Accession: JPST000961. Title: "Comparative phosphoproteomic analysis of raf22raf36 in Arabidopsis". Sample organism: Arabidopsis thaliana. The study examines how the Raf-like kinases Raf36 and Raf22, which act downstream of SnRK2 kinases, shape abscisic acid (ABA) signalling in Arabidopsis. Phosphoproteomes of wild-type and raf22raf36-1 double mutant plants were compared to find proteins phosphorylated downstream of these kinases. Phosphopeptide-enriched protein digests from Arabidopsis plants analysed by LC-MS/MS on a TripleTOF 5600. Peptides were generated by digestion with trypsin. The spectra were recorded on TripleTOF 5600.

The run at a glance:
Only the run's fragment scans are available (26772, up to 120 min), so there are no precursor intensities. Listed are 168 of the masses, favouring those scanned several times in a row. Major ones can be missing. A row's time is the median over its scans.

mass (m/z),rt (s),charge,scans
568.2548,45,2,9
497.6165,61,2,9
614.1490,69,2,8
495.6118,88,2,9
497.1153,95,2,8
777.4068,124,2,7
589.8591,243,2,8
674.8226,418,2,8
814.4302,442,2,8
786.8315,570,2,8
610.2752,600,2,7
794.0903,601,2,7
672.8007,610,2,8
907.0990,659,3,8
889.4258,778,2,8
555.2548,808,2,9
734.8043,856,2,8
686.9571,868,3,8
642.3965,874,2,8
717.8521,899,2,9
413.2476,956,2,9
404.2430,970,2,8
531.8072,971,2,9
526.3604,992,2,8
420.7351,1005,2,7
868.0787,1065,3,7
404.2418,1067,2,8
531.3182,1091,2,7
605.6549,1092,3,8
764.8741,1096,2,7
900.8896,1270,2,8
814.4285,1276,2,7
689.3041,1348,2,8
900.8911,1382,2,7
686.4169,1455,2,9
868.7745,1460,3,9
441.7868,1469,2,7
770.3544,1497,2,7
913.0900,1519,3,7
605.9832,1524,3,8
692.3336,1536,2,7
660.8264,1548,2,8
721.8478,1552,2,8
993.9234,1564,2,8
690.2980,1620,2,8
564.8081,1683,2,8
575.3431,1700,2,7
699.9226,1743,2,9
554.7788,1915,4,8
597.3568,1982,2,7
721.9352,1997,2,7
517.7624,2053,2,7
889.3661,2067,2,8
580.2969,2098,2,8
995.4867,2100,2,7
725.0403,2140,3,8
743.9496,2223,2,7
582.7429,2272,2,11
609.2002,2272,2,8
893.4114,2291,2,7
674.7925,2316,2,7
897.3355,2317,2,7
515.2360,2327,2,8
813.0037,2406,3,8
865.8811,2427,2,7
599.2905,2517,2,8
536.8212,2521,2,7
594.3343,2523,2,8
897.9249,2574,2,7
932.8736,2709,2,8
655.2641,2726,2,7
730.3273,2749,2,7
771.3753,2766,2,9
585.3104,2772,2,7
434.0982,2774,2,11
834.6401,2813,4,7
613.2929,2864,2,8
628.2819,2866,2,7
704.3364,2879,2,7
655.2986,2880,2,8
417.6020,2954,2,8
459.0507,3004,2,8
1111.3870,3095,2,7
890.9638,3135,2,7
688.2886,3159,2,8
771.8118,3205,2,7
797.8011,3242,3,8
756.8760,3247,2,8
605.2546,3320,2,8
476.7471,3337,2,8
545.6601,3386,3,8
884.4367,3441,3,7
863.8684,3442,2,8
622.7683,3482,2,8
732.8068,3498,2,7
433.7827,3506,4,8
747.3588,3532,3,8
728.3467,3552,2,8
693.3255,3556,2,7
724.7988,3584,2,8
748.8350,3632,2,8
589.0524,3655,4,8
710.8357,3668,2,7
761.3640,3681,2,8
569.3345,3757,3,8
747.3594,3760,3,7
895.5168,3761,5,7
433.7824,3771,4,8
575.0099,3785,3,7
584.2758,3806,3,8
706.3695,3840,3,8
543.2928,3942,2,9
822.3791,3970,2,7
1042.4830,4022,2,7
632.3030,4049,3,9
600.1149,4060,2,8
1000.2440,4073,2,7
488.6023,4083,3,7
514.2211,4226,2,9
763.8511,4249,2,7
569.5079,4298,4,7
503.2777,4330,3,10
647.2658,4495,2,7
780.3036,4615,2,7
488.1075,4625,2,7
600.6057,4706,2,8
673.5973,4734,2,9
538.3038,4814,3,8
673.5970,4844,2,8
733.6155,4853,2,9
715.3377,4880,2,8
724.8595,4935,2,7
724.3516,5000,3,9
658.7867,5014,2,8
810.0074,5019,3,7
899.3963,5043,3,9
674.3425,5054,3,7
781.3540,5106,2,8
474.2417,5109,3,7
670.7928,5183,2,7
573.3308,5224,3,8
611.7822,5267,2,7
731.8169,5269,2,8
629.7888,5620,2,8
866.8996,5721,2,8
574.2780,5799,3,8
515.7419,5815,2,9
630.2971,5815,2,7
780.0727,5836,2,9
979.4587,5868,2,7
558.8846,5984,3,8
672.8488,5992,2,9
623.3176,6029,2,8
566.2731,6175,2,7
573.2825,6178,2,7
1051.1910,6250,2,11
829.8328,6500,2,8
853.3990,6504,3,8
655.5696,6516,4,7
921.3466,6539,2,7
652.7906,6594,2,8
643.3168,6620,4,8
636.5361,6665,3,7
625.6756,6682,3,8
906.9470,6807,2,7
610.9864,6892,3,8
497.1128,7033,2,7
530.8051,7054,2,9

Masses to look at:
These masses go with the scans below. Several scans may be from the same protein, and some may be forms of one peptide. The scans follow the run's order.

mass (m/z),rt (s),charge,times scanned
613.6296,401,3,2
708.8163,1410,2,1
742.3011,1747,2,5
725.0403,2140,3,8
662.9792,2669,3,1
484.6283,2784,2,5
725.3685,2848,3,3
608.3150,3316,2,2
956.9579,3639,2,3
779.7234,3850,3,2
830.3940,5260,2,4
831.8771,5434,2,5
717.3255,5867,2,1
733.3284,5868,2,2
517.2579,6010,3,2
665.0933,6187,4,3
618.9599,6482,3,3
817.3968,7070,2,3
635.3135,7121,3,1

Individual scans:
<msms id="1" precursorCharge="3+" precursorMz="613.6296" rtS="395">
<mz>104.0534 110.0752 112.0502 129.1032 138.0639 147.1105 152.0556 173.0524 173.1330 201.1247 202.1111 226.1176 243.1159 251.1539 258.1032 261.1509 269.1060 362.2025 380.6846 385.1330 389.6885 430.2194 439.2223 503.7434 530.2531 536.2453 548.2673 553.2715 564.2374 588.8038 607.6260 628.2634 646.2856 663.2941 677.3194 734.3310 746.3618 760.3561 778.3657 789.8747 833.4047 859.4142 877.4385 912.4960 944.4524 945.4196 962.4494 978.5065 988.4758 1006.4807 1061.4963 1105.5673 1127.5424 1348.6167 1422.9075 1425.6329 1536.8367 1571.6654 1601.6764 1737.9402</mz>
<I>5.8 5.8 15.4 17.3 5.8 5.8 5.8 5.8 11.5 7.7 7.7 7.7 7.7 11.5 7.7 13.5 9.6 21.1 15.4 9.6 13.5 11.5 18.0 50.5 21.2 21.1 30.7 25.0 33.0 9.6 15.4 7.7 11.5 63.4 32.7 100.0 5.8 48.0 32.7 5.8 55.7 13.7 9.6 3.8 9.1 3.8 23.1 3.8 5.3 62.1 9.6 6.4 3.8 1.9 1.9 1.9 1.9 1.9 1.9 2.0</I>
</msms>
Potential peptides: {"GTMHHLTVEVADGETNK": "99%"}
Peaks accounted for:
m/z 104.05: immonium M
m/z 129.10: y1-H2O
m/z 147.11: y1
m/z 201.12: int. TV
m/z 261.15: y2
m/z 269.11: int. MH
m/z 362.20: y3
m/z 380.68: b7-H2O^2
m/z 389.69: b7^2
m/z 430.22: b8-H2O^2
m/z 439.22: b8^2
m/z 503.74: b9^2
m/z 530.25: y5-H2O
m/z 548.27: y5
m/z 553.27: b10^2
m/z 564.24: b5
m/z 588.80: b11^2
m/z 607.63: precursor-H2O^3
m/z 663.29: y6
m/z 677.32: b6
m/z 734.33: y7
m/z 760.36: b7-H2O
m/z 778.37: b7
m/z 789.87: b15^2
m/z 833.40: y8
m/z 859.41: b8-H2O
m/z 877.44: b8
m/z 945.42: y9-NH3
m/z 962.45: y9
m/z 988.48: b9-H2O
m/z 1006.48: b9
m/z 1061.50: y10
m/z 1105.57: b10
m/z 1348.62: b13

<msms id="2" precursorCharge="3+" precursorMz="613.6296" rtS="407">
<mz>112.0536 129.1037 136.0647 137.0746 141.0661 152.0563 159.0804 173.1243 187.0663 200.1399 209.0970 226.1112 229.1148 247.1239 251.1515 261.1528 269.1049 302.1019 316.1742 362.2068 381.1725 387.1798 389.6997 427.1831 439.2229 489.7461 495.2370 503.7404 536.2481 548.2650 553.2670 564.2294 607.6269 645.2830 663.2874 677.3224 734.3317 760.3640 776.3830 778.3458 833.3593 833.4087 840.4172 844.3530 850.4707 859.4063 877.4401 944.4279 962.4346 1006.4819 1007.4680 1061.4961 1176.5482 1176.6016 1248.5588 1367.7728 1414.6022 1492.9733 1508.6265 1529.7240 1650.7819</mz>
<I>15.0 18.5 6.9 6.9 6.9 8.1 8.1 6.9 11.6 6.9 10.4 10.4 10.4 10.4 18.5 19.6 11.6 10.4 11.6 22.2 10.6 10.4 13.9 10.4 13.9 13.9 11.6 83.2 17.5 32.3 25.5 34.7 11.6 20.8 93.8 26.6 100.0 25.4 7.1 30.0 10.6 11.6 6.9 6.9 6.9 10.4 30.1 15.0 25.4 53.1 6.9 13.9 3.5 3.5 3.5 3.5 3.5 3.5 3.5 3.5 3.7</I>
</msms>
The same precursor as scan 1 and at about the same time. Shared peaks include that scan's y2, y3, y5, y6, y7, y8, y9 and y10.
Potential peptides: {"GTMHHLTVEVADGETNK": "99%"}
Peaks accounted for:
m/z 129.10: y1-H2O
m/z 141.07: b2-H2O
m/z 251.15: int. HL
m/z 261.15: y2
m/z 269.10: int. MH
m/z 362.21: y3
m/z 427.18: b4
m/z 439.22: b8^2
m/z 503.74: b9^2
m/z 548.27: y5
m/z 553.27: b10^2
m/z 564.23: b5
m/z 607.63: precursor-H2O^3
m/z 645.28: y6-H2O
m/z 663.29: y6
m/z 677.32: b6
m/z 734.33: y7
m/z 760.36: b7-H2O
m/z 833.41: y8
m/z 877.44: b8
m/z 944.43: y9-H2O
m/z 962.43: y9
m/z 1006.48: b9
m/z 1061.50: y10
m/z 1176.60: b11

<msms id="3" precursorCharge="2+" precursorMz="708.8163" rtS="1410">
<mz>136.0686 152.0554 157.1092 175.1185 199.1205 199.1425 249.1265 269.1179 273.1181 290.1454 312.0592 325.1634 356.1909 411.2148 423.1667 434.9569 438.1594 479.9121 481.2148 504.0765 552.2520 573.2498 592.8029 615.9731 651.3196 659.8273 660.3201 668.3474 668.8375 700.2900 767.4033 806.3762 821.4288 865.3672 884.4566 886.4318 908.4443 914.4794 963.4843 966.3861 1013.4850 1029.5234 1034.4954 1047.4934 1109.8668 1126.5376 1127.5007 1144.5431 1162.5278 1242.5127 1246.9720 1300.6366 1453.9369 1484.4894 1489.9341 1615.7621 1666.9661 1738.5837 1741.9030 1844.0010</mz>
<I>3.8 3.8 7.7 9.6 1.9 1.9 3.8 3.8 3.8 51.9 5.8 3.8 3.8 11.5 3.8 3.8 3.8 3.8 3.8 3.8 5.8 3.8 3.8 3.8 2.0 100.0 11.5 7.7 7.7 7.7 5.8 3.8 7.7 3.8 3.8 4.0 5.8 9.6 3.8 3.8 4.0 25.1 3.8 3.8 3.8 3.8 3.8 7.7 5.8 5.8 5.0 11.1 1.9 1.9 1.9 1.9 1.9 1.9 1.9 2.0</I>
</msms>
Potential peptides: {"RQGS[Phospho]SGIVFDDR": "85%", "RQGSS[Phospho]GIVFDDR": "15%"}
Peaks accounted for under the best match:
m/z 157.11: y1-H2O
m/z 175.12: y1
m/z 273.12: y2-NH3
m/z 290.15: y2
m/z 312.06: int. GS[Phospho]S
m/z 325.16: b3-NH3
m/z 411.21: y7^2
m/z 552.25: y4
m/z 651.32: y5
m/z 659.83: precursor-H3PO4^2
m/z 668.35: b7-H3PO4
m/z 700.29: precursor-NH3^2
m/z 767.40: b8-H3PO4
m/z 821.43: y7
m/z 908.44: y8
m/z 914.48: b9-H3PO4
m/z 1029.52: b10-H3PO4
m/z 1034.50: y10-H3PO4
m/z 1127.50: b10
m/z 1144.54: b11-H3PO4
m/z 1162.53: y11-H3PO4
m/z 1242.51: b11

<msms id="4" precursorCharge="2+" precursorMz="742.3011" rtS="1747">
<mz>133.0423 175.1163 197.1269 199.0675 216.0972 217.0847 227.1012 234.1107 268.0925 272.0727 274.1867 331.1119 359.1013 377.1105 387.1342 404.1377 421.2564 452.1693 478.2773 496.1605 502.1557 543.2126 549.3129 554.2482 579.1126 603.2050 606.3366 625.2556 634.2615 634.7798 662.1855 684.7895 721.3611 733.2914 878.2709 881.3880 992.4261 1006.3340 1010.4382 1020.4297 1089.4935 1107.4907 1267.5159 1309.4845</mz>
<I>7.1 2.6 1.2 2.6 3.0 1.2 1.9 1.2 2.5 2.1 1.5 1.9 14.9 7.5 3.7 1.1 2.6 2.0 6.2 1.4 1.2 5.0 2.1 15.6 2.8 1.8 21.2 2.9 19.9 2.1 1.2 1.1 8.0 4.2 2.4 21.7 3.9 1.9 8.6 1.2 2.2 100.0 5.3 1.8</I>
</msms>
Potential peptides: {"DTC[Carbamidomethyl]PEC[Carbamidomethyl]DGAGFVR": "99%"}
Peaks accounted for:
m/z 133.04: immonium C(cam)
m/z 175.12: y1
m/z 199.07: b2-H2O
m/z 217.08: b2
m/z 227.10: int. PE
m/z 274.19: y2
m/z 359.10: b3-H2O
m/z 377.11: b3
m/z 387.13: int. C[Carbamidomethyl]PE
m/z 421.26: y3
m/z 478.28: y4
m/z 549.31: y5
m/z 554.25: y10^2
m/z 603.21: b5
m/z 606.34: y6
m/z 625.26: y11-H2O^2
m/z 634.26: y11^2
m/z 684.79: y12^2
m/z 721.36: y7
m/z 733.29: precursor-H2O^2
m/z 878.27: b7
m/z 881.39: y8
m/z 992.43: y9-H2O
m/z 1006.33: b9
m/z 1010.44: y9
m/z 1089.49: y10-H2O
m/z 1107.49: y10
m/z 1267.52: y11
m/z 1309.48: b12

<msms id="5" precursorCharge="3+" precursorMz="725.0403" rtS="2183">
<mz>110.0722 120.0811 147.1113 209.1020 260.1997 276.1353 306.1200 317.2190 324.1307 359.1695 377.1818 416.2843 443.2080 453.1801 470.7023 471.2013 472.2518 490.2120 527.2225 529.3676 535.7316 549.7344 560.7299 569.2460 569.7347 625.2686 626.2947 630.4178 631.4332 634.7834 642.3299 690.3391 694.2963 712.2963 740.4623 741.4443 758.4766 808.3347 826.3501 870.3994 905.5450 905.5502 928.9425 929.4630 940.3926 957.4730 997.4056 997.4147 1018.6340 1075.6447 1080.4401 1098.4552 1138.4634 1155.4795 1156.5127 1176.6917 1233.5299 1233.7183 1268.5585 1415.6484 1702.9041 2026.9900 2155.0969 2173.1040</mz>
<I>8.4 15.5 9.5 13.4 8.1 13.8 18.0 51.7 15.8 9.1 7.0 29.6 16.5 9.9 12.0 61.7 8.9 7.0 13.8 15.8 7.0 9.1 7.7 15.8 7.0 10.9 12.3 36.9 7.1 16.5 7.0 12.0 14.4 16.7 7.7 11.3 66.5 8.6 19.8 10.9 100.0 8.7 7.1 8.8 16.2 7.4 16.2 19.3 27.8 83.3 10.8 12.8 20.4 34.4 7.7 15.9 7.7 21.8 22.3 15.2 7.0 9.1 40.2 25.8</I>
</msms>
Potential peptides: {"HADFPGSNNGTGLFQTIVGLK": "99%"}
Peaks accounted for:
m/z 110.07: immonium H
m/z 120.08: immonium F
m/z 147.11: y1
m/z 209.10: b2
m/z 260.20: y2
m/z 276.14: int. FQ
m/z 306.12: b3-H2O
m/z 317.22: y3
m/z 324.13: b3
m/z 359.17: int. FQT-H2O
m/z 377.18: int. FQT
m/z 416.28: y4
m/z 453.18: b4-H2O
m/z 470.70: b9^2
m/z 471.20: b4
m/z 490.21: b10-H2O^2
m/z 527.22: int. PGSNNG
m/z 529.37: y5
m/z 549.73: b11^2
m/z 569.25: b12-H2O^2
m/z 569.73: b12-NH3^2
m/z 625.27: b6
m/z 630.42: y6
m/z 634.78: b13^2
m/z 694.30: b7-H2O
m/z 712.30: b7
m/z 740.46: y7-H2O
m/z 741.44: y7-NH3
m/z 758.48: y7
m/z 808.33: b8-H2O
m/z 826.35: b8
m/z 870.40: b17-H2O^2
m/z 905.55: y8
m/z 928.94: b18^2
m/z 940.39: b9
m/z 957.47: b19^2
m/z 997.41: b10
m/z 1018.63: y9
m/z 1075.64: y10
m/z 1080.44: b11-H2O
m/z 1098.46: b11
m/z 1138.46: b12-NH3
m/z 1155.48: b12
m/z 1176.69: y11
m/z 1233.72: y12
m/z 1268.56: b13
m/z 1415.65: b14
m/z 1702.90: y17
m/z 2026.99: b20
m/z 2173.10: precursor

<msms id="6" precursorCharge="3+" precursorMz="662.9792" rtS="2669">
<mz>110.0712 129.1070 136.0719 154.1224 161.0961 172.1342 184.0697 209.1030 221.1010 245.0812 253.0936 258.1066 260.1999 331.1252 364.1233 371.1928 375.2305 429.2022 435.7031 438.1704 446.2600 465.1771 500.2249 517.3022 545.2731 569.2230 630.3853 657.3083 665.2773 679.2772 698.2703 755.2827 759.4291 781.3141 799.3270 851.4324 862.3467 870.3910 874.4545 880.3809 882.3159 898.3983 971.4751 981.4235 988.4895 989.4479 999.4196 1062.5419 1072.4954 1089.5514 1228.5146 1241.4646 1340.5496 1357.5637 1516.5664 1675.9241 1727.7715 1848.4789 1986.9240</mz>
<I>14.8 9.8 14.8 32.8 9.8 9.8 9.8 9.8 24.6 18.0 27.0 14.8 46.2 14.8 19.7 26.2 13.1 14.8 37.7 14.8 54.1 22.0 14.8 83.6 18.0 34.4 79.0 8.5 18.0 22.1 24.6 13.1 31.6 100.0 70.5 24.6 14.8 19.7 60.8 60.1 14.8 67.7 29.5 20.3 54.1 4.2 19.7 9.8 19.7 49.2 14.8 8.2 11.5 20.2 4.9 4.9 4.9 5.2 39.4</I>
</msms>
Potential peptides: {"STQHDETVTNDEIAADLK": "99%"}
Peaks accounted for:
m/z 110.07: immonium H
m/z 161.10: a2
m/z 253.09: int. HD
m/z 260.20: y2
m/z 331.13: int. TND
m/z 371.19: int. IAAD
m/z 375.23: y3
m/z 429.20: int. DEIA
m/z 446.26: y4
m/z 500.22: b9^2
m/z 517.30: y5
m/z 545.27: y10^2
m/z 569.22: b5
m/z 630.39: y6
m/z 657.31: precursor-NH3^3
m/z 679.28: b12^2
m/z 698.27: b6
m/z 759.43: y7
m/z 781.31: b7-H2O
m/z 799.33: b7
m/z 874.45: y8
m/z 880.38: b8-H2O
m/z 898.40: b8
m/z 971.48: y9-NH3
m/z 981.42: b9-H2O
m/z 988.49: y9
m/z 999.42: b9
m/z 1072.50: y10-NH3
m/z 1089.55: y10
m/z 1228.51: b11
m/z 1340.55: b12-NH3
m/z 1357.56: b12
m/z 1727.77: b16
m/z 1986.92: precursor

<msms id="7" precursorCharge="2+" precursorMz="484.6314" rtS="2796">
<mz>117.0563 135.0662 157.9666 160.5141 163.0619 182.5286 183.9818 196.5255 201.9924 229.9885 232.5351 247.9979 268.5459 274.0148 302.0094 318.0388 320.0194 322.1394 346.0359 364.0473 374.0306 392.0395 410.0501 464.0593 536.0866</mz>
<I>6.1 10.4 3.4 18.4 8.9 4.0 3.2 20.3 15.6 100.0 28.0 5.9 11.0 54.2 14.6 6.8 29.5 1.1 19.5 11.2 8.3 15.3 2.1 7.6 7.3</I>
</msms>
Potential peptides: unknown

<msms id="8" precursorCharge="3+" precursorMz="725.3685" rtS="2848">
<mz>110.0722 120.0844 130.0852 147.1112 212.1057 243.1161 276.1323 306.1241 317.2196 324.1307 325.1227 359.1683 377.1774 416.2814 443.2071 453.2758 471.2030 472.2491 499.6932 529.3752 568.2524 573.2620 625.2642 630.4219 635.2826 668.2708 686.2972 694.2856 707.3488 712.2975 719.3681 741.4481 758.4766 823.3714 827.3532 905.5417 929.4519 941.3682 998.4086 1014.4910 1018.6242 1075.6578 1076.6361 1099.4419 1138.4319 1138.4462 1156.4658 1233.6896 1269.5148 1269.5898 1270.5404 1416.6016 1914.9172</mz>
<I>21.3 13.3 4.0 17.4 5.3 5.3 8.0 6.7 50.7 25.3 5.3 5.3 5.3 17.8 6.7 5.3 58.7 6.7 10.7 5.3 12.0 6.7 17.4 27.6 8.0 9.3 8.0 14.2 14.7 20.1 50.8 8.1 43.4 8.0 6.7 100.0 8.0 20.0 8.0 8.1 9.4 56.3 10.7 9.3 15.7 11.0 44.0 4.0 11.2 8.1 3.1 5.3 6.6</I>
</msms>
Relative to scan 5, this peptide measures about 0.98 Da heavier. The peaks in common include scan 5's y3, y4, y5, y6, y7, y8, y9 and y10. Shifted by that mass, divided by the ion's charge: scan 5's b9 to 941.37, b10 to 998.41, b11 to 1099.44, b12 to 1156.47, b13^2 to 635.28.
Potential peptides: {"HADFPGSNN[Deamidated]GTGLFQTIVGLK": "90%", "HADFPGSN[Deamidated]NGTGLFQTIVGLK": "5%"}
Peaks accounted for under the best match:
m/z 110.07: immonium H
m/z 130.09: y1-NH3
m/z 147.11: y1
m/z 276.13: int. FQ
m/z 306.12: b3-H2O
m/z 317.22: y3
m/z 324.13: b3
m/z 416.28: y4
m/z 443.21: a4
m/z 453.28: y8^2
m/z 471.20: b4
m/z 499.69: b10^2
m/z 529.38: y5
m/z 568.25: b5
m/z 625.26: b6
m/z 630.42: y6
m/z 635.28: b13^2
m/z 694.29: b7-H2O
m/z 712.30: b7
m/z 719.37: precursor-H2O^3
m/z 741.45: y7-NH3
m/z 758.48: y7
m/z 823.37: b16^2
m/z 905.54: y8
m/z 929.45: b18^2
m/z 941.37: b9
m/z 998.41: b10
m/z 1014.49: b20^2
m/z 1018.62: y9
m/z 1075.66: y10
m/z 1099.44: b11
m/z 1138.45: b12-H2O
m/z 1156.47: b12
m/z 1416.60: b14
m/z 1914.92: b19

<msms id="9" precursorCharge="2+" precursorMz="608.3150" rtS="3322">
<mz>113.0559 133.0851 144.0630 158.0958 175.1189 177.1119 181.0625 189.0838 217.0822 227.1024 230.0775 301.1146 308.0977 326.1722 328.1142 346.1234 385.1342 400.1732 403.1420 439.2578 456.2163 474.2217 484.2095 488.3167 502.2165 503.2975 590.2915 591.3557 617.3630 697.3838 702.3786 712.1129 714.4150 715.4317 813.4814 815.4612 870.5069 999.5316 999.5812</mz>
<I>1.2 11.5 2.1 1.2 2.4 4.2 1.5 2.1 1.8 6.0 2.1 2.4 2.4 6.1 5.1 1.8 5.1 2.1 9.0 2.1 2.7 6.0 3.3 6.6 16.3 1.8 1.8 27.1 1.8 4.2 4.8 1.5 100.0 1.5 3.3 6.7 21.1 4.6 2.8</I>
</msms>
Potential peptides: {"DTEGVPEVLTR": "99%"}
Peaks accounted for:
m/z 175.12: y1
m/z 189.08: a2
m/z 217.08: b2
m/z 227.10: int. PE
m/z 326.17: int. VPE
m/z 328.11: b3-H2O
m/z 346.12: b3
m/z 385.13: b4-H2O
m/z 403.14: b4
m/z 439.26: int. PEVL
m/z 474.22: a5
m/z 484.21: b5-H2O
m/z 488.32: y4
m/z 502.22: b5
m/z 617.36: y5
m/z 697.38: y6-NH3
m/z 714.42: y6
m/z 813.48: y7
m/z 870.51: y8
m/z 999.53: y9

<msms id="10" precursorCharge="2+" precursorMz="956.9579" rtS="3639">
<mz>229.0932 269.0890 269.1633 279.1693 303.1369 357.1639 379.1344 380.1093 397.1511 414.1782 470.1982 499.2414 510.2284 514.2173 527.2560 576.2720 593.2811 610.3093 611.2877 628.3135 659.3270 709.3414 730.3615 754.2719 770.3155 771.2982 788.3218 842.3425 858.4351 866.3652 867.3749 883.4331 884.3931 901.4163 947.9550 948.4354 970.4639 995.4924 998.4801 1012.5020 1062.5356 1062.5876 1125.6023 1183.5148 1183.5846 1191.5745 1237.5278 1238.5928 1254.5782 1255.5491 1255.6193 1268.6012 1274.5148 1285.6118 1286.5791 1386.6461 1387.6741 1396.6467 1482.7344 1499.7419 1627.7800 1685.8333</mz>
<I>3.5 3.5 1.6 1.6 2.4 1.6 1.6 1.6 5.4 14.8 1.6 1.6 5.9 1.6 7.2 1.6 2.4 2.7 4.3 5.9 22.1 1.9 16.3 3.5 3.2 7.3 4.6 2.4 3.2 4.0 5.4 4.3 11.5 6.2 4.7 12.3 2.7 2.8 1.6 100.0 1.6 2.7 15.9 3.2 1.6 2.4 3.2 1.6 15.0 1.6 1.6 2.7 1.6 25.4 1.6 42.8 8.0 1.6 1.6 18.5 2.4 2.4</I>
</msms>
Potential peptides: {"NNGQITC[Carbamidomethyl]LPGQAPC[Carbamidomethyl]LNR": "99%"}
Peaks accounted for:
m/z 229.09: b2
m/z 269.09: b3-NH3
m/z 397.15: b4-NH3
m/z 414.18: b4
m/z 510.23: b5-NH3
m/z 527.26: b5
m/z 611.29: b6-NH3
m/z 628.31: b6
m/z 659.33: y5
m/z 730.36: y6
m/z 770.32: b7-H2O
m/z 771.30: b7-NH3
m/z 788.32: b7
m/z 858.44: y7
m/z 884.39: b8-NH3
m/z 901.42: b8
m/z 947.96: precursor-H2O^2
m/z 948.44: precursor-NH3^2
m/z 995.49: y9-NH3
m/z 998.48: b9
m/z 1012.50: y9
m/z 1125.60: y10
m/z 1254.58: b12
m/z 1268.60: y11-NH3
m/z 1285.61: y11
m/z 1386.65: y12
m/z 1482.73: y13-NH3
m/z 1499.74: y13
m/z 1627.78: y14

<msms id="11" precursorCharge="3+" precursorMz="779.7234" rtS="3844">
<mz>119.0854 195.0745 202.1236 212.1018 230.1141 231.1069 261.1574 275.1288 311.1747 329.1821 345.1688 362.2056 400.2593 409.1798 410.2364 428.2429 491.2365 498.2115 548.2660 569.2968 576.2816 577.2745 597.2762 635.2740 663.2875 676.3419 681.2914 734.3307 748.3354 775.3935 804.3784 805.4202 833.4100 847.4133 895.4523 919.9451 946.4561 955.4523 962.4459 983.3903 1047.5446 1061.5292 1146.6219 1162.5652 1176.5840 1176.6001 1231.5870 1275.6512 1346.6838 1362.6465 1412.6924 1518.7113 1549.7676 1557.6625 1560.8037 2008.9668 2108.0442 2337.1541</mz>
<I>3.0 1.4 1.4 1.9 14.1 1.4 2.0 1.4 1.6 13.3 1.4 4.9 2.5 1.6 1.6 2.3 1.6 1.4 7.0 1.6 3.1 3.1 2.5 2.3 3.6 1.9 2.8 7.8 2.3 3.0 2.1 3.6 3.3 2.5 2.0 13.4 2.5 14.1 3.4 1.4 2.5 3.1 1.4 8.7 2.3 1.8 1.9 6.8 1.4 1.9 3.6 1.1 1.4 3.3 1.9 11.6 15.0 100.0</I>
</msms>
Relative to scan 1, the neutral mass is about 498.28 Da heavier. Recurring here: that scan's y2, y3, y5, y6, y7, y8 and y9.
Potential peptides: {"TQVVAGTMHHLTVEVADGETNK": "99%"}
Peaks accounted for:
m/z 212.10: b2-H2O
m/z 230.11: b2
m/z 261.16: y2
m/z 311.17: b3-H2O
m/z 329.18: b3
m/z 362.21: y3
m/z 400.26: a4
m/z 410.24: b4-H2O
m/z 428.24: b4
m/z 491.24: y4
m/z 548.27: y5
m/z 663.29: y6
m/z 734.33: y7
m/z 775.39: y14^2
m/z 833.41: y8
m/z 895.45: b17^2
m/z 919.95: y17^2
m/z 946.46: y18-H2O^2
m/z 955.45: y18^2
m/z 962.45: y9
m/z 1061.53: y10
m/z 1162.57: y11
m/z 1275.65: y12
m/z 1412.69: y13
m/z 1549.77: y14
m/z 2008.97: y19
m/z 2108.04: y20
m/z 2337.15: precursor

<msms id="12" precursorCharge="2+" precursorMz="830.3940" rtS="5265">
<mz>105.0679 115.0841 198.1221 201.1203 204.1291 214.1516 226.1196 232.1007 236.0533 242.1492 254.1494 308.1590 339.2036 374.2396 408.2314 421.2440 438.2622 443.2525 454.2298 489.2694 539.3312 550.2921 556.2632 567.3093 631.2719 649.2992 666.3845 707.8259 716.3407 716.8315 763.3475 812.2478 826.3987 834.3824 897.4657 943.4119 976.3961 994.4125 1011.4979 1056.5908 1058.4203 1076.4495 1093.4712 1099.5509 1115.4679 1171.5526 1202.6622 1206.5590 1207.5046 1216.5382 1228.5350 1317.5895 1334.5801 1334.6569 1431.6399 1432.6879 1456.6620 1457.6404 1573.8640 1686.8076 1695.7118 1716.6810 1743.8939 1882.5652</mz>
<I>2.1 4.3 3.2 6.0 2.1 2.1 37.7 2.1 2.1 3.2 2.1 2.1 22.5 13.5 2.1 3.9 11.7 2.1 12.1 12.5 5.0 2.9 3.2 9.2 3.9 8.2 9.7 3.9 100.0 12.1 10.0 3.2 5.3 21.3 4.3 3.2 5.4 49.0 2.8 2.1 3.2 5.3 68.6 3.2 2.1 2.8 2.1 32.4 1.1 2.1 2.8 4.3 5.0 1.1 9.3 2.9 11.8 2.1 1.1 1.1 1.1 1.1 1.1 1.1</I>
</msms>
Potential peptides: {"DLPQIVC[Carbamidomethyl]ANC[Carbamidomethyl]N[Deamidated]GLGK": "99%"}
Peaks accounted for:
m/z 201.12: a2
m/z 226.12: int. PQ
m/z 242.15: int. QI
m/z 308.16: b3-H2O
m/z 339.20: int. LPQ
m/z 374.24: y4
m/z 454.23: b4
m/z 489.27: y5
m/z 550.29: b5-NH3
m/z 567.31: b5
m/z 649.30: y6
m/z 666.38: b6
m/z 707.83: y13-NH3^2
m/z 716.34: y13^2
m/z 763.35: y7
m/z 834.38: y8
m/z 897.47: b8
m/z 994.41: y9
m/z 1011.50: b9
m/z 1076.45: y10-NH3
m/z 1093.47: y10
m/z 1206.56: y11
m/z 1317.59: y12-NH3
m/z 1456.66: b13

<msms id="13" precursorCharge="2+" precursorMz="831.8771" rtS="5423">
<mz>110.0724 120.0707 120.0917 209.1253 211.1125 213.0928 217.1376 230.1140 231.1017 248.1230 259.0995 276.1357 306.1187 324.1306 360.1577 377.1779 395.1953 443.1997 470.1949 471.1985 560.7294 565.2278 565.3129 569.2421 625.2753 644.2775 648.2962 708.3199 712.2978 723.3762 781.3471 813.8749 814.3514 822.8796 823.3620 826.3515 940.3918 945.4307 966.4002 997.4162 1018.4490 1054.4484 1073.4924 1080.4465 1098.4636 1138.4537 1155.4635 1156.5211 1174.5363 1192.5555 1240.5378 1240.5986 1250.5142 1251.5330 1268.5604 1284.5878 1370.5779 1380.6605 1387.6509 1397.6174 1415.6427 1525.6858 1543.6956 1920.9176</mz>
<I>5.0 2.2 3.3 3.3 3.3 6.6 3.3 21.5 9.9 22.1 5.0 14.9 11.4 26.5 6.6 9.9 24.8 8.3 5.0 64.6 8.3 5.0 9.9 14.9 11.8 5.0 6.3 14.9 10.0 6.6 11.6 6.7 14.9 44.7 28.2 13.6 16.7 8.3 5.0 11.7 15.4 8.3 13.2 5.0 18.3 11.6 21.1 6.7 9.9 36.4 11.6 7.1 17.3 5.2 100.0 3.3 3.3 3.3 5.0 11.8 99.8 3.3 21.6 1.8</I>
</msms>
Relative to scan 5, the neutral mass is about 510.36 Da lighter. The peaks in common include that scan's b7, b8, b9, b10, b11, b12, b13 and b14. Shifted by that mass: that scan's y7 to 248.12 (y2 here), y8 to 395.20 (y3 here), y12 to 723.38 (y7 here), y17 to 1192.56 (y12 here).
Potential peptides: {"HADFPGSNNGTGLFQT": "99%"}
Peaks accounted for:
m/z 110.07: immonium H
m/z 230.11: y2-H2O
m/z 231.10: y2-NH3
m/z 248.12: y2
m/z 276.14: int. FQ
m/z 306.12: b3-H2O
m/z 324.13: b3
m/z 360.16: int. DFP
m/z 377.18: y3-H2O
m/z 395.20: y3
m/z 471.20: b4
m/z 569.24: b12-H2O^2
m/z 625.28: b6
m/z 708.32: b14^2
m/z 712.30: b7
m/z 723.38: y7
m/z 822.88: precursor-H2O^2
m/z 823.36: precursor-NH3^2
m/z 826.35: b8
m/z 940.39: b9
m/z 997.42: b10
m/z 1080.45: b11-H2O
m/z 1098.46: b11
m/z 1138.45: b12-NH3
m/z 1155.46: b12
m/z 1174.54: y12-H2O
m/z 1192.56: y12
m/z 1251.53: b13-NH3
m/z 1268.56: b13
m/z 1397.62: b14-H2O
m/z 1415.64: b14
m/z 1525.69: y15
m/z 1543.70: b15

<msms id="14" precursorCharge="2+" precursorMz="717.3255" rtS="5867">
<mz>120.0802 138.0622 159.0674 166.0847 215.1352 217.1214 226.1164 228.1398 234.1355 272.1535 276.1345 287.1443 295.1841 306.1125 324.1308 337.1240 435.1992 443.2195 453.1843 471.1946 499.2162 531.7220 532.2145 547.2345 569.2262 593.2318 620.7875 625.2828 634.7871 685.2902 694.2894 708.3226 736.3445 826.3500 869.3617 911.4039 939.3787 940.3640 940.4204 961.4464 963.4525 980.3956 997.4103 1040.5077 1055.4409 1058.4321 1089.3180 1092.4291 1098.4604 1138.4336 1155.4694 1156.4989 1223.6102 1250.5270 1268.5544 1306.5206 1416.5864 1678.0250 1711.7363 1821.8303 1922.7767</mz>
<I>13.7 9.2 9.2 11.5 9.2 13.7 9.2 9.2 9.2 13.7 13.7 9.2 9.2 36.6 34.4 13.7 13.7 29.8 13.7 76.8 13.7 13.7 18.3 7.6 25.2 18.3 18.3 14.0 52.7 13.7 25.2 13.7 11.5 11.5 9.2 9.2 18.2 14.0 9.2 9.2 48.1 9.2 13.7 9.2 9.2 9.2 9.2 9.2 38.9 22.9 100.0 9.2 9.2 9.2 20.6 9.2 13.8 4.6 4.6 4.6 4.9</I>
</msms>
Against scan 13, this peptide measures about 229.10 Da lighter. Shared peaks include scan 13's b3, b4, b6, b8, b10, b11, b12 and b13. Shifted by that mass: that scan's y12 to 963.45 (y10 here).
Potential peptides: {"HADFPGSNNGTGLF": "99%"}
Peaks accounted for:
m/z 120.08: immonium F
m/z 166.08: y1
m/z 324.13: b3
m/z 453.18: b4-H2O
m/z 471.19: b4
m/z 499.22: b10^2
m/z 625.28: b6
m/z 634.79: b13^2
m/z 694.29: b7-H2O
m/z 708.32: precursor-H2O^2
m/z 826.35: b8
m/z 963.45: y10
m/z 980.40: b10-NH3
m/z 997.41: b10
m/z 1098.46: b11
m/z 1138.43: b12-NH3
m/z 1155.47: b12
m/z 1268.55: b13

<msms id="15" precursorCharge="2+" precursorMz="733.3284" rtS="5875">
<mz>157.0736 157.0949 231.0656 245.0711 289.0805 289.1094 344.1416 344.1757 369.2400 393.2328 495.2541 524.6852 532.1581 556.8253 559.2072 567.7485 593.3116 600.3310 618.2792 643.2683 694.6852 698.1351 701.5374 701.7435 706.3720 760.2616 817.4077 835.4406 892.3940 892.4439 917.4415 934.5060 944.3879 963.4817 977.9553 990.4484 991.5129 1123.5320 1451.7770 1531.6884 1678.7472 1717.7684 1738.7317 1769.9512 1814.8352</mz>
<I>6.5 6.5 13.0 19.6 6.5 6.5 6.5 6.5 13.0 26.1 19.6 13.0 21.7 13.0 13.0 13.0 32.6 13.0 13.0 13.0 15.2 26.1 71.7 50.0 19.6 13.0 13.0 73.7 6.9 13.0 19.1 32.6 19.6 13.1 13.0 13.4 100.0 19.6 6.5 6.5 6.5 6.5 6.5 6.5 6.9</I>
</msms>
Potential peptides: {"DDDEGVEIAEFAR": "99%"}
Peaks accounted for:
m/z 231.07: b2
m/z 393.23: y3
m/z 532.16: b5
m/z 593.31: y5
m/z 760.26: b7
m/z 817.41: y7-H2O
m/z 835.44: y7
m/z 934.51: y8
m/z 944.39: b9
m/z 991.51: y9

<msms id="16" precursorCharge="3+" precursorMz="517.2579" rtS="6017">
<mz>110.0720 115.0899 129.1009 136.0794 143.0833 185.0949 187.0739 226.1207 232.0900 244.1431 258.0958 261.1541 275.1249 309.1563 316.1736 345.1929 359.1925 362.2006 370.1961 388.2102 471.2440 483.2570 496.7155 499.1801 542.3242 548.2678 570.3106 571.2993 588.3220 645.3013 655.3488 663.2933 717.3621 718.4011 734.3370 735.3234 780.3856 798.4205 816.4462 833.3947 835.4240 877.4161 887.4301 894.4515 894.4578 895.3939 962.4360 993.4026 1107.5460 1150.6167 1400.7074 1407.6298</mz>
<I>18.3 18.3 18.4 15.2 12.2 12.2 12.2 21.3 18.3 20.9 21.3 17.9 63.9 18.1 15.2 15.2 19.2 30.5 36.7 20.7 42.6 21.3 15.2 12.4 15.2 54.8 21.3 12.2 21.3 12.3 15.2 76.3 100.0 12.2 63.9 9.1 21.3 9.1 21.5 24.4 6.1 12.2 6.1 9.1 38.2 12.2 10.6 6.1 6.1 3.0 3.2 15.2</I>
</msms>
Against scan 1, the neutral mass is about 289.12 Da lighter. The peaks in common include scan 1's y2, y3, y5, y6, y7, y8 and y9. Moved by the same mass, divided by the ion's charge: scan 1's b5 to 275.12 (b2 here), b6 to 388.21 (b3 here), b8 to 588.32 (b5 here), b9 to 717.36 (b6 here), b9^2 to 359.19 (b6^2 here).
Potential peptides: {"HHLTVEVADGETNK": "99%"}
Peaks accounted for:
m/z 110.07: immonium H
m/z 129.10: y1-H2O
m/z 261.15: y2
m/z 275.12: b2
m/z 359.19: b6^2
m/z 362.20: y3
m/z 370.20: b3-H2O
m/z 388.21: b3
m/z 471.24: b4-H2O
m/z 548.27: y5
m/z 570.31: b5-H2O
m/z 588.32: b5
m/z 645.30: b12^2
m/z 663.29: y6
m/z 717.36: b6
m/z 734.34: y7
m/z 798.42: b7-H2O
m/z 816.45: b7
m/z 833.39: y8
m/z 962.44: y9

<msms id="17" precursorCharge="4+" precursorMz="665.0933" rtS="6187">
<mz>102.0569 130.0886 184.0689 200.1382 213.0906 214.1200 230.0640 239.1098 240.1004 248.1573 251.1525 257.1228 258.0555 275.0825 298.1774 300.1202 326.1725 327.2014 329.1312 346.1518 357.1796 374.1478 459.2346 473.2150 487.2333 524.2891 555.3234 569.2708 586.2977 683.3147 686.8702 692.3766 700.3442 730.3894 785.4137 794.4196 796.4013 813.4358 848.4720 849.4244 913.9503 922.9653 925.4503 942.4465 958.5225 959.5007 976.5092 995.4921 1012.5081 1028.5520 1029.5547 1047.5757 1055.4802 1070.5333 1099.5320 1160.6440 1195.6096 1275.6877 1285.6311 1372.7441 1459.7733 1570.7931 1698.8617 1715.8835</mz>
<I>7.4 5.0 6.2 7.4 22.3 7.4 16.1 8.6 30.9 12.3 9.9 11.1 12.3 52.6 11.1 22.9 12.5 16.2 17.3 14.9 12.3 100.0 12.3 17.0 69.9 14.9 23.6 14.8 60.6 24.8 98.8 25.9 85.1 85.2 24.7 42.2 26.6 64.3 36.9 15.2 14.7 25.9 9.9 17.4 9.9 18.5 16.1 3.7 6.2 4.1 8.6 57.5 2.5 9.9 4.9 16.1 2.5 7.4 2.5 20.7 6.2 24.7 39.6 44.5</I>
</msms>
Potential peptides: {"C[Carbamidomethyl]NVLVNIEQQSPDIAQGVHGHLTK": "99%"}
Peaks accounted for:
m/z 130.09: y1-NH3
m/z 214.12: int. NV
m/z 248.16: y2
m/z 251.15: int. HL
m/z 257.12: int. QQ
m/z 258.06: b2-NH3
m/z 275.08: b2
m/z 300.12: int. SPD
m/z 326.17: int. PDI
m/z 327.20: int. NVL
m/z 346.15: a3
m/z 357.18: int. NIE
m/z 374.15: b3
m/z 487.23: b4
m/z 524.29: y10^2
m/z 555.32: y5
m/z 569.27: b5-NH3
m/z 586.30: b5
m/z 683.31: b6-NH3
m/z 686.87: y13^2
m/z 692.38: y6
m/z 700.34: b6
m/z 730.39: y14^2
m/z 785.41: y15-H2O^2
m/z 794.42: y15^2
m/z 796.40: b7-NH3
m/z 813.44: b7
m/z 848.47: y8
m/z 849.42: y16-H2O^2
m/z 913.95: y17-H2O^2
m/z 922.97: y17^2
m/z 925.45: b8-NH3
m/z 958.52: y9-H2O
m/z 959.50: y9-NH3
m/z 1029.55: y10-H2O
m/z 1047.58: y10
m/z 1070.53: b9
m/z 1160.64: y11
m/z 1275.69: y12
m/z 1285.63: b11
m/z 1372.74: y13
m/z 1459.77: y14
m/z 1570.79: y15-NH3
m/z 1698.86: y16-NH3
m/z 1715.88: y16

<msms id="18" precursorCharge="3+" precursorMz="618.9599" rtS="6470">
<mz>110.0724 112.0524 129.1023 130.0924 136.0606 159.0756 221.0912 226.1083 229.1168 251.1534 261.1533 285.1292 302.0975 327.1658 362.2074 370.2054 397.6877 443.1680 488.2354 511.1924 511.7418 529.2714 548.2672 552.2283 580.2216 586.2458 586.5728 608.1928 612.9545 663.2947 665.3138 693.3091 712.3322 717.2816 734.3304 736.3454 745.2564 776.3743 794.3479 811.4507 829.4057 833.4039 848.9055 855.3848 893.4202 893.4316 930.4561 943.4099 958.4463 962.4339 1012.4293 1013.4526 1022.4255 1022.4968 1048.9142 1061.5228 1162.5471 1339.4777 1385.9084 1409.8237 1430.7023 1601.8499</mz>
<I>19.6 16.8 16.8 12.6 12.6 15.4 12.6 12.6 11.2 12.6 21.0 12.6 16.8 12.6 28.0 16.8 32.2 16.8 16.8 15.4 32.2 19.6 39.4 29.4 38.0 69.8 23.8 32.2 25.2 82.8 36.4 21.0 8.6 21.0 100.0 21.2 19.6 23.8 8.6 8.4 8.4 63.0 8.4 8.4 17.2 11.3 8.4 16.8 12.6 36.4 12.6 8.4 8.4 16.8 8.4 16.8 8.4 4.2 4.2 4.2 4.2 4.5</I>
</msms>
Relative to scan 1, the neutral mass is about 15.99 Da heavier. Shared peaks include that scan's y2, y3, y5, y6, y7, y8 and y9. Moved by the same mass, divided by the ion's charge: that scan's b5 to 580.22, b6 to 693.31, b7 to 794.35, b7^2 to 397.69, b8 to 893.43.
Potential peptides: {"GTM[Oxidation]HHLTVEVADGETNK": "90%", "GTMH[Oxidation]HLTVEVADGETNK": "10%"}
Peaks accounted for under the best match:
m/z 110.07: immonium H
m/z 129.10: y1-H2O
m/z 159.08: b2
m/z 229.12: int. VE
m/z 261.15: y2
m/z 302.10: int. DGE
m/z 362.21: y3
m/z 397.69: b7^2
m/z 443.17: b4
m/z 511.74: b9^2
m/z 548.27: y5
m/z 580.22: b5
m/z 612.95: precursor-H2O^3
m/z 663.29: y6
m/z 665.31: a6
m/z 693.31: b6
m/z 734.33: y7
m/z 794.35: b7
m/z 833.40: y8
m/z 848.91: y15^2
m/z 893.43: b8
m/z 962.43: y9
m/z 1061.52: y10
m/z 1162.55: y11

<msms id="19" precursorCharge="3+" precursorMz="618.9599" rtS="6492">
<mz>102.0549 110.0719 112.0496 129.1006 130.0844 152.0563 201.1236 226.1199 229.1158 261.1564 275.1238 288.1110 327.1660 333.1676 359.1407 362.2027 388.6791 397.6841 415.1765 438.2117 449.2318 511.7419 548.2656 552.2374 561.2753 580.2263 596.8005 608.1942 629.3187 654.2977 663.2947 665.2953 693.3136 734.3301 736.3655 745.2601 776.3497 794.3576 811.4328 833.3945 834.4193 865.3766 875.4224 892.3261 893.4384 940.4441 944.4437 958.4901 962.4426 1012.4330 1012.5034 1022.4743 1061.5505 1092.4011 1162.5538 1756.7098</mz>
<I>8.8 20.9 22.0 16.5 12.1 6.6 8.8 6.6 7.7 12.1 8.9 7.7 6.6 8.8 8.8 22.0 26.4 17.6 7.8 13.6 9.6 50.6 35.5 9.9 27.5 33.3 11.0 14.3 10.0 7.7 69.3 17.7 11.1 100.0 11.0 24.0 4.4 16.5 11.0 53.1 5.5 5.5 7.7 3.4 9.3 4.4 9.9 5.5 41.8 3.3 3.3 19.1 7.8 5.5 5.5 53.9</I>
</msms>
The same precursor as scan 18 and at about the same time. Recurring here: scan 18's y2, y3, y5, y6, y7, y8, y9 and y11.
Potential peptides: {"GTM[Oxidation]HHLTVEVADGETNK": "85%", "GTMH[Oxidation]HLTVEVADGETNK": "5%", "GTMHH[Oxidation]LTVEVADGETNK": "5%"}
Peaks accounted for under the best match:
m/z 102.05: immonium E
m/z 110.07: immonium H
m/z 129.10: y1-H2O
m/z 130.08: y1-NH3
m/z 201.12: int. TV
m/z 261.16: y2
m/z 275.12: int. HH
m/z 362.20: y3
m/z 388.68: b7-H2O^2
m/z 397.68: b7^2
m/z 438.21: b8-H2O^2
m/z 511.74: b9^2
m/z 548.27: y5
m/z 552.24: a5
m/z 561.28: b10^2
m/z 580.23: b5
m/z 596.80: b11^2
m/z 629.32: y12-H2O^2
m/z 654.30: b12^2
m/z 663.29: y6
m/z 693.31: b6
m/z 734.33: y7
m/z 776.35: b7-H2O
m/z 794.36: b7
m/z 833.39: y8
m/z 875.42: b8-H2O
m/z 893.44: b8
m/z 944.44: y9-H2O
m/z 962.44: y9
m/z 1022.47: b9
m/z 1162.55: y11

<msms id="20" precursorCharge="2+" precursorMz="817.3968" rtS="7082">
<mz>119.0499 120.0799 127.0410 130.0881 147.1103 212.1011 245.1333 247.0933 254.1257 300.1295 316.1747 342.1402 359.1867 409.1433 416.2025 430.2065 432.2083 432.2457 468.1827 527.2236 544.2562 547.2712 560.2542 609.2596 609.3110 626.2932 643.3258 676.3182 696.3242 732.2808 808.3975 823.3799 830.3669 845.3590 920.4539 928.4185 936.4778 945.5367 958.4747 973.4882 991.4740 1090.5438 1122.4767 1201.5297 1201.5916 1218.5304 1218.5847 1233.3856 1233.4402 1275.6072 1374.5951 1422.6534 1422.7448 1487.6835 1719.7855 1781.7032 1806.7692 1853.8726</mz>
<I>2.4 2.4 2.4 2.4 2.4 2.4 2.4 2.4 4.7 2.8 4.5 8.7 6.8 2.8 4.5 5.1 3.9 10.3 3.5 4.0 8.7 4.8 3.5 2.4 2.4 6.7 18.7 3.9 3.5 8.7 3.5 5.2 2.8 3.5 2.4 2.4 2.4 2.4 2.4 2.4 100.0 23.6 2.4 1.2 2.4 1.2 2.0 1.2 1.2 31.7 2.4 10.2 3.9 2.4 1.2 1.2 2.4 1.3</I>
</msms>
Potential peptides: {"NPFGQVPAFEDGDLK": "99%"}
Peaks accounted for:
m/z 120.08: immonium F
m/z 130.09: y1-NH3
m/z 147.11: y1
m/z 212.10: b2
m/z 342.14: b3-NH3
m/z 430.21: int. PFGQ
m/z 432.25: y4
m/z 527.22: b5-NH3
m/z 544.26: b5
m/z 547.27: y5
m/z 626.29: b6-NH3
m/z 643.33: b6
m/z 676.32: y6
m/z 808.40: precursor-H2O^2
m/z 823.38: y7
m/z 958.47: b9
m/z 991.47: y9
m/z 1090.54: y10
m/z 1201.59: y11-NH3
m/z 1218.58: y11
m/z 1275.61: y12
m/z 1374.60: b13
m/z 1487.68: b14

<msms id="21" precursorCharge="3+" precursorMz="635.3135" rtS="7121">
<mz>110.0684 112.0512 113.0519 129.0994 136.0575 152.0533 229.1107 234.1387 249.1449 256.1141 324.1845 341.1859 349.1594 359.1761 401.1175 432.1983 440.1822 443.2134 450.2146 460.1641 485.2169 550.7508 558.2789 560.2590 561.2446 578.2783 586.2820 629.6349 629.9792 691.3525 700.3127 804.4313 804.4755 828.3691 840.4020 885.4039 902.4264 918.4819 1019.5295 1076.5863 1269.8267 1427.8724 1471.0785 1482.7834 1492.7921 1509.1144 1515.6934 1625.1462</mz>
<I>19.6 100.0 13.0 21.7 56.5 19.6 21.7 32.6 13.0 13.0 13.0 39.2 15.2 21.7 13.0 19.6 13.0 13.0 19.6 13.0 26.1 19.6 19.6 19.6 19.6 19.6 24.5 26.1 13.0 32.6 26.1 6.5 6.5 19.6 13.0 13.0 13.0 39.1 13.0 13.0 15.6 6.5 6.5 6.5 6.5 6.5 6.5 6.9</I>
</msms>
Potential peptides: {"HRYENQGTNLLQTDSK": "99%"}
Peaks accounted for:
m/z 110.07: immonium H
m/z 234.14: y2
m/z 432.20: y4-H2O
m/z 450.21: y4
m/z 485.22: b8-NH3^2
m/z 550.75: b9^2
m/z 560.26: y5-H2O
m/z 561.24: y5-NH3
m/z 578.28: y5
m/z 586.28: b4
m/z 629.63: precursor-NH3^3
m/z 691.35: y6
m/z 700.31: b5
m/z 804.43: y7
m/z 828.37: b6
m/z 885.40: b7
m/z 918.48: y8
m/z 1019.53: y9

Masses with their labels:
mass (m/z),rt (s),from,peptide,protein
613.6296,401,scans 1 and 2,GTMHHLTVEVADGETNK,CYS1
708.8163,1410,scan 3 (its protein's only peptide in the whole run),RQGS[Phospho]SGIVFDDR (site uncertain),At1g15400 (rests on one peptide)
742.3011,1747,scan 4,DTC[Carbamidomethyl]PEC[Carbamidomethyl]DGAGFVR,Transmembrane protein (A0A654FXJ4)
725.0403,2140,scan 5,HADFPGSNNGTGLFQTIVGLK,At1g32060
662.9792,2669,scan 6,STQHDETVTNDEIAADLK,METK3 (or a close relative)
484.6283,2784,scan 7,unknown,-
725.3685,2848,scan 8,HADFPGSNN[Deamidated]GTGLFQTIVGLK (site uncertain),At1g32060
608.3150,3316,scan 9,DTEGVPEVLTR,PAP13
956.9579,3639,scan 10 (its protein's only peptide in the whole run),NNGQITC[Carbamidomethyl]LPGQAPC[Carbamidomethyl]LNR,At4g18970 (or a close relative) (rests on one peptide)
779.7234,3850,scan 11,TQVVAGTMHHLTVEVADGETNK,CYS1
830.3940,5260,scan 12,DLPQIVC[Carbamidomethyl]ANC[Carbamidomethyl]N[Deamidated]GLGK,Transmembrane protein (A0A654FXJ4)
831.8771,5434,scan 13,HADFPGSNNGTGLFQT,At1g32060
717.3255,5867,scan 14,HADFPGSNNGTGLF,At1g32060
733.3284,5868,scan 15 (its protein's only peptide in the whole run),DDDEGVEIAEFAR,PDE338 (rests on one peptide)
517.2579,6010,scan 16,HHLTVEVADGETNK,CYS1
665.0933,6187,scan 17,C[Carbamidomethyl]NVLVNIEQQSPDIAQGVHGHLTK,METK3
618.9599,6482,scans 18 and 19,GTM[Oxidation]HHLTVEVADGETNK (site uncertain),CYS1
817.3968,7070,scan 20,NPFGQVPAFEDGDLK,GSTF2 (or a close relative)
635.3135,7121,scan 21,HRYENQGTNLLQTDSK,GSTF2

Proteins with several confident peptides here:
- Scans 1, 2, 11, 16, 18 and 19: 3 peptides of Cysteine proteinase inhibitor 1 (CYS1, Q945Q1). These scans cover residues 54-75 of its 101 residues.
- Scans 4 and 12: 2 peptides of Transmembrane protein (AN1_LOCUS21006, A0A654FXJ4). These scans cover residues 82-94 and 108-122 of its 129 residues.
- Scans 5, 8, 13 and 14: 3 peptides of Phosphoribulokinase, chloroplastic (At1g32060, P25697). These scans cover residues 354-374 of its 395 residues.
- Scans 6 and 17: 2 peptides of S-adenosylmethionine synthase 3 (METK3, Q9SJL8). These scans cover residues 90-113 and 194-211 of its 390 residues. 1 of the peptides could also come from a close relative.
- Scans 20 and 21: 2 peptides of Glutathione S-transferase F2 (GSTF2, P46422). These scans cover residues 50-64 and 77-92 of its 212 residues. 1 of the peptides could also come from a close relative.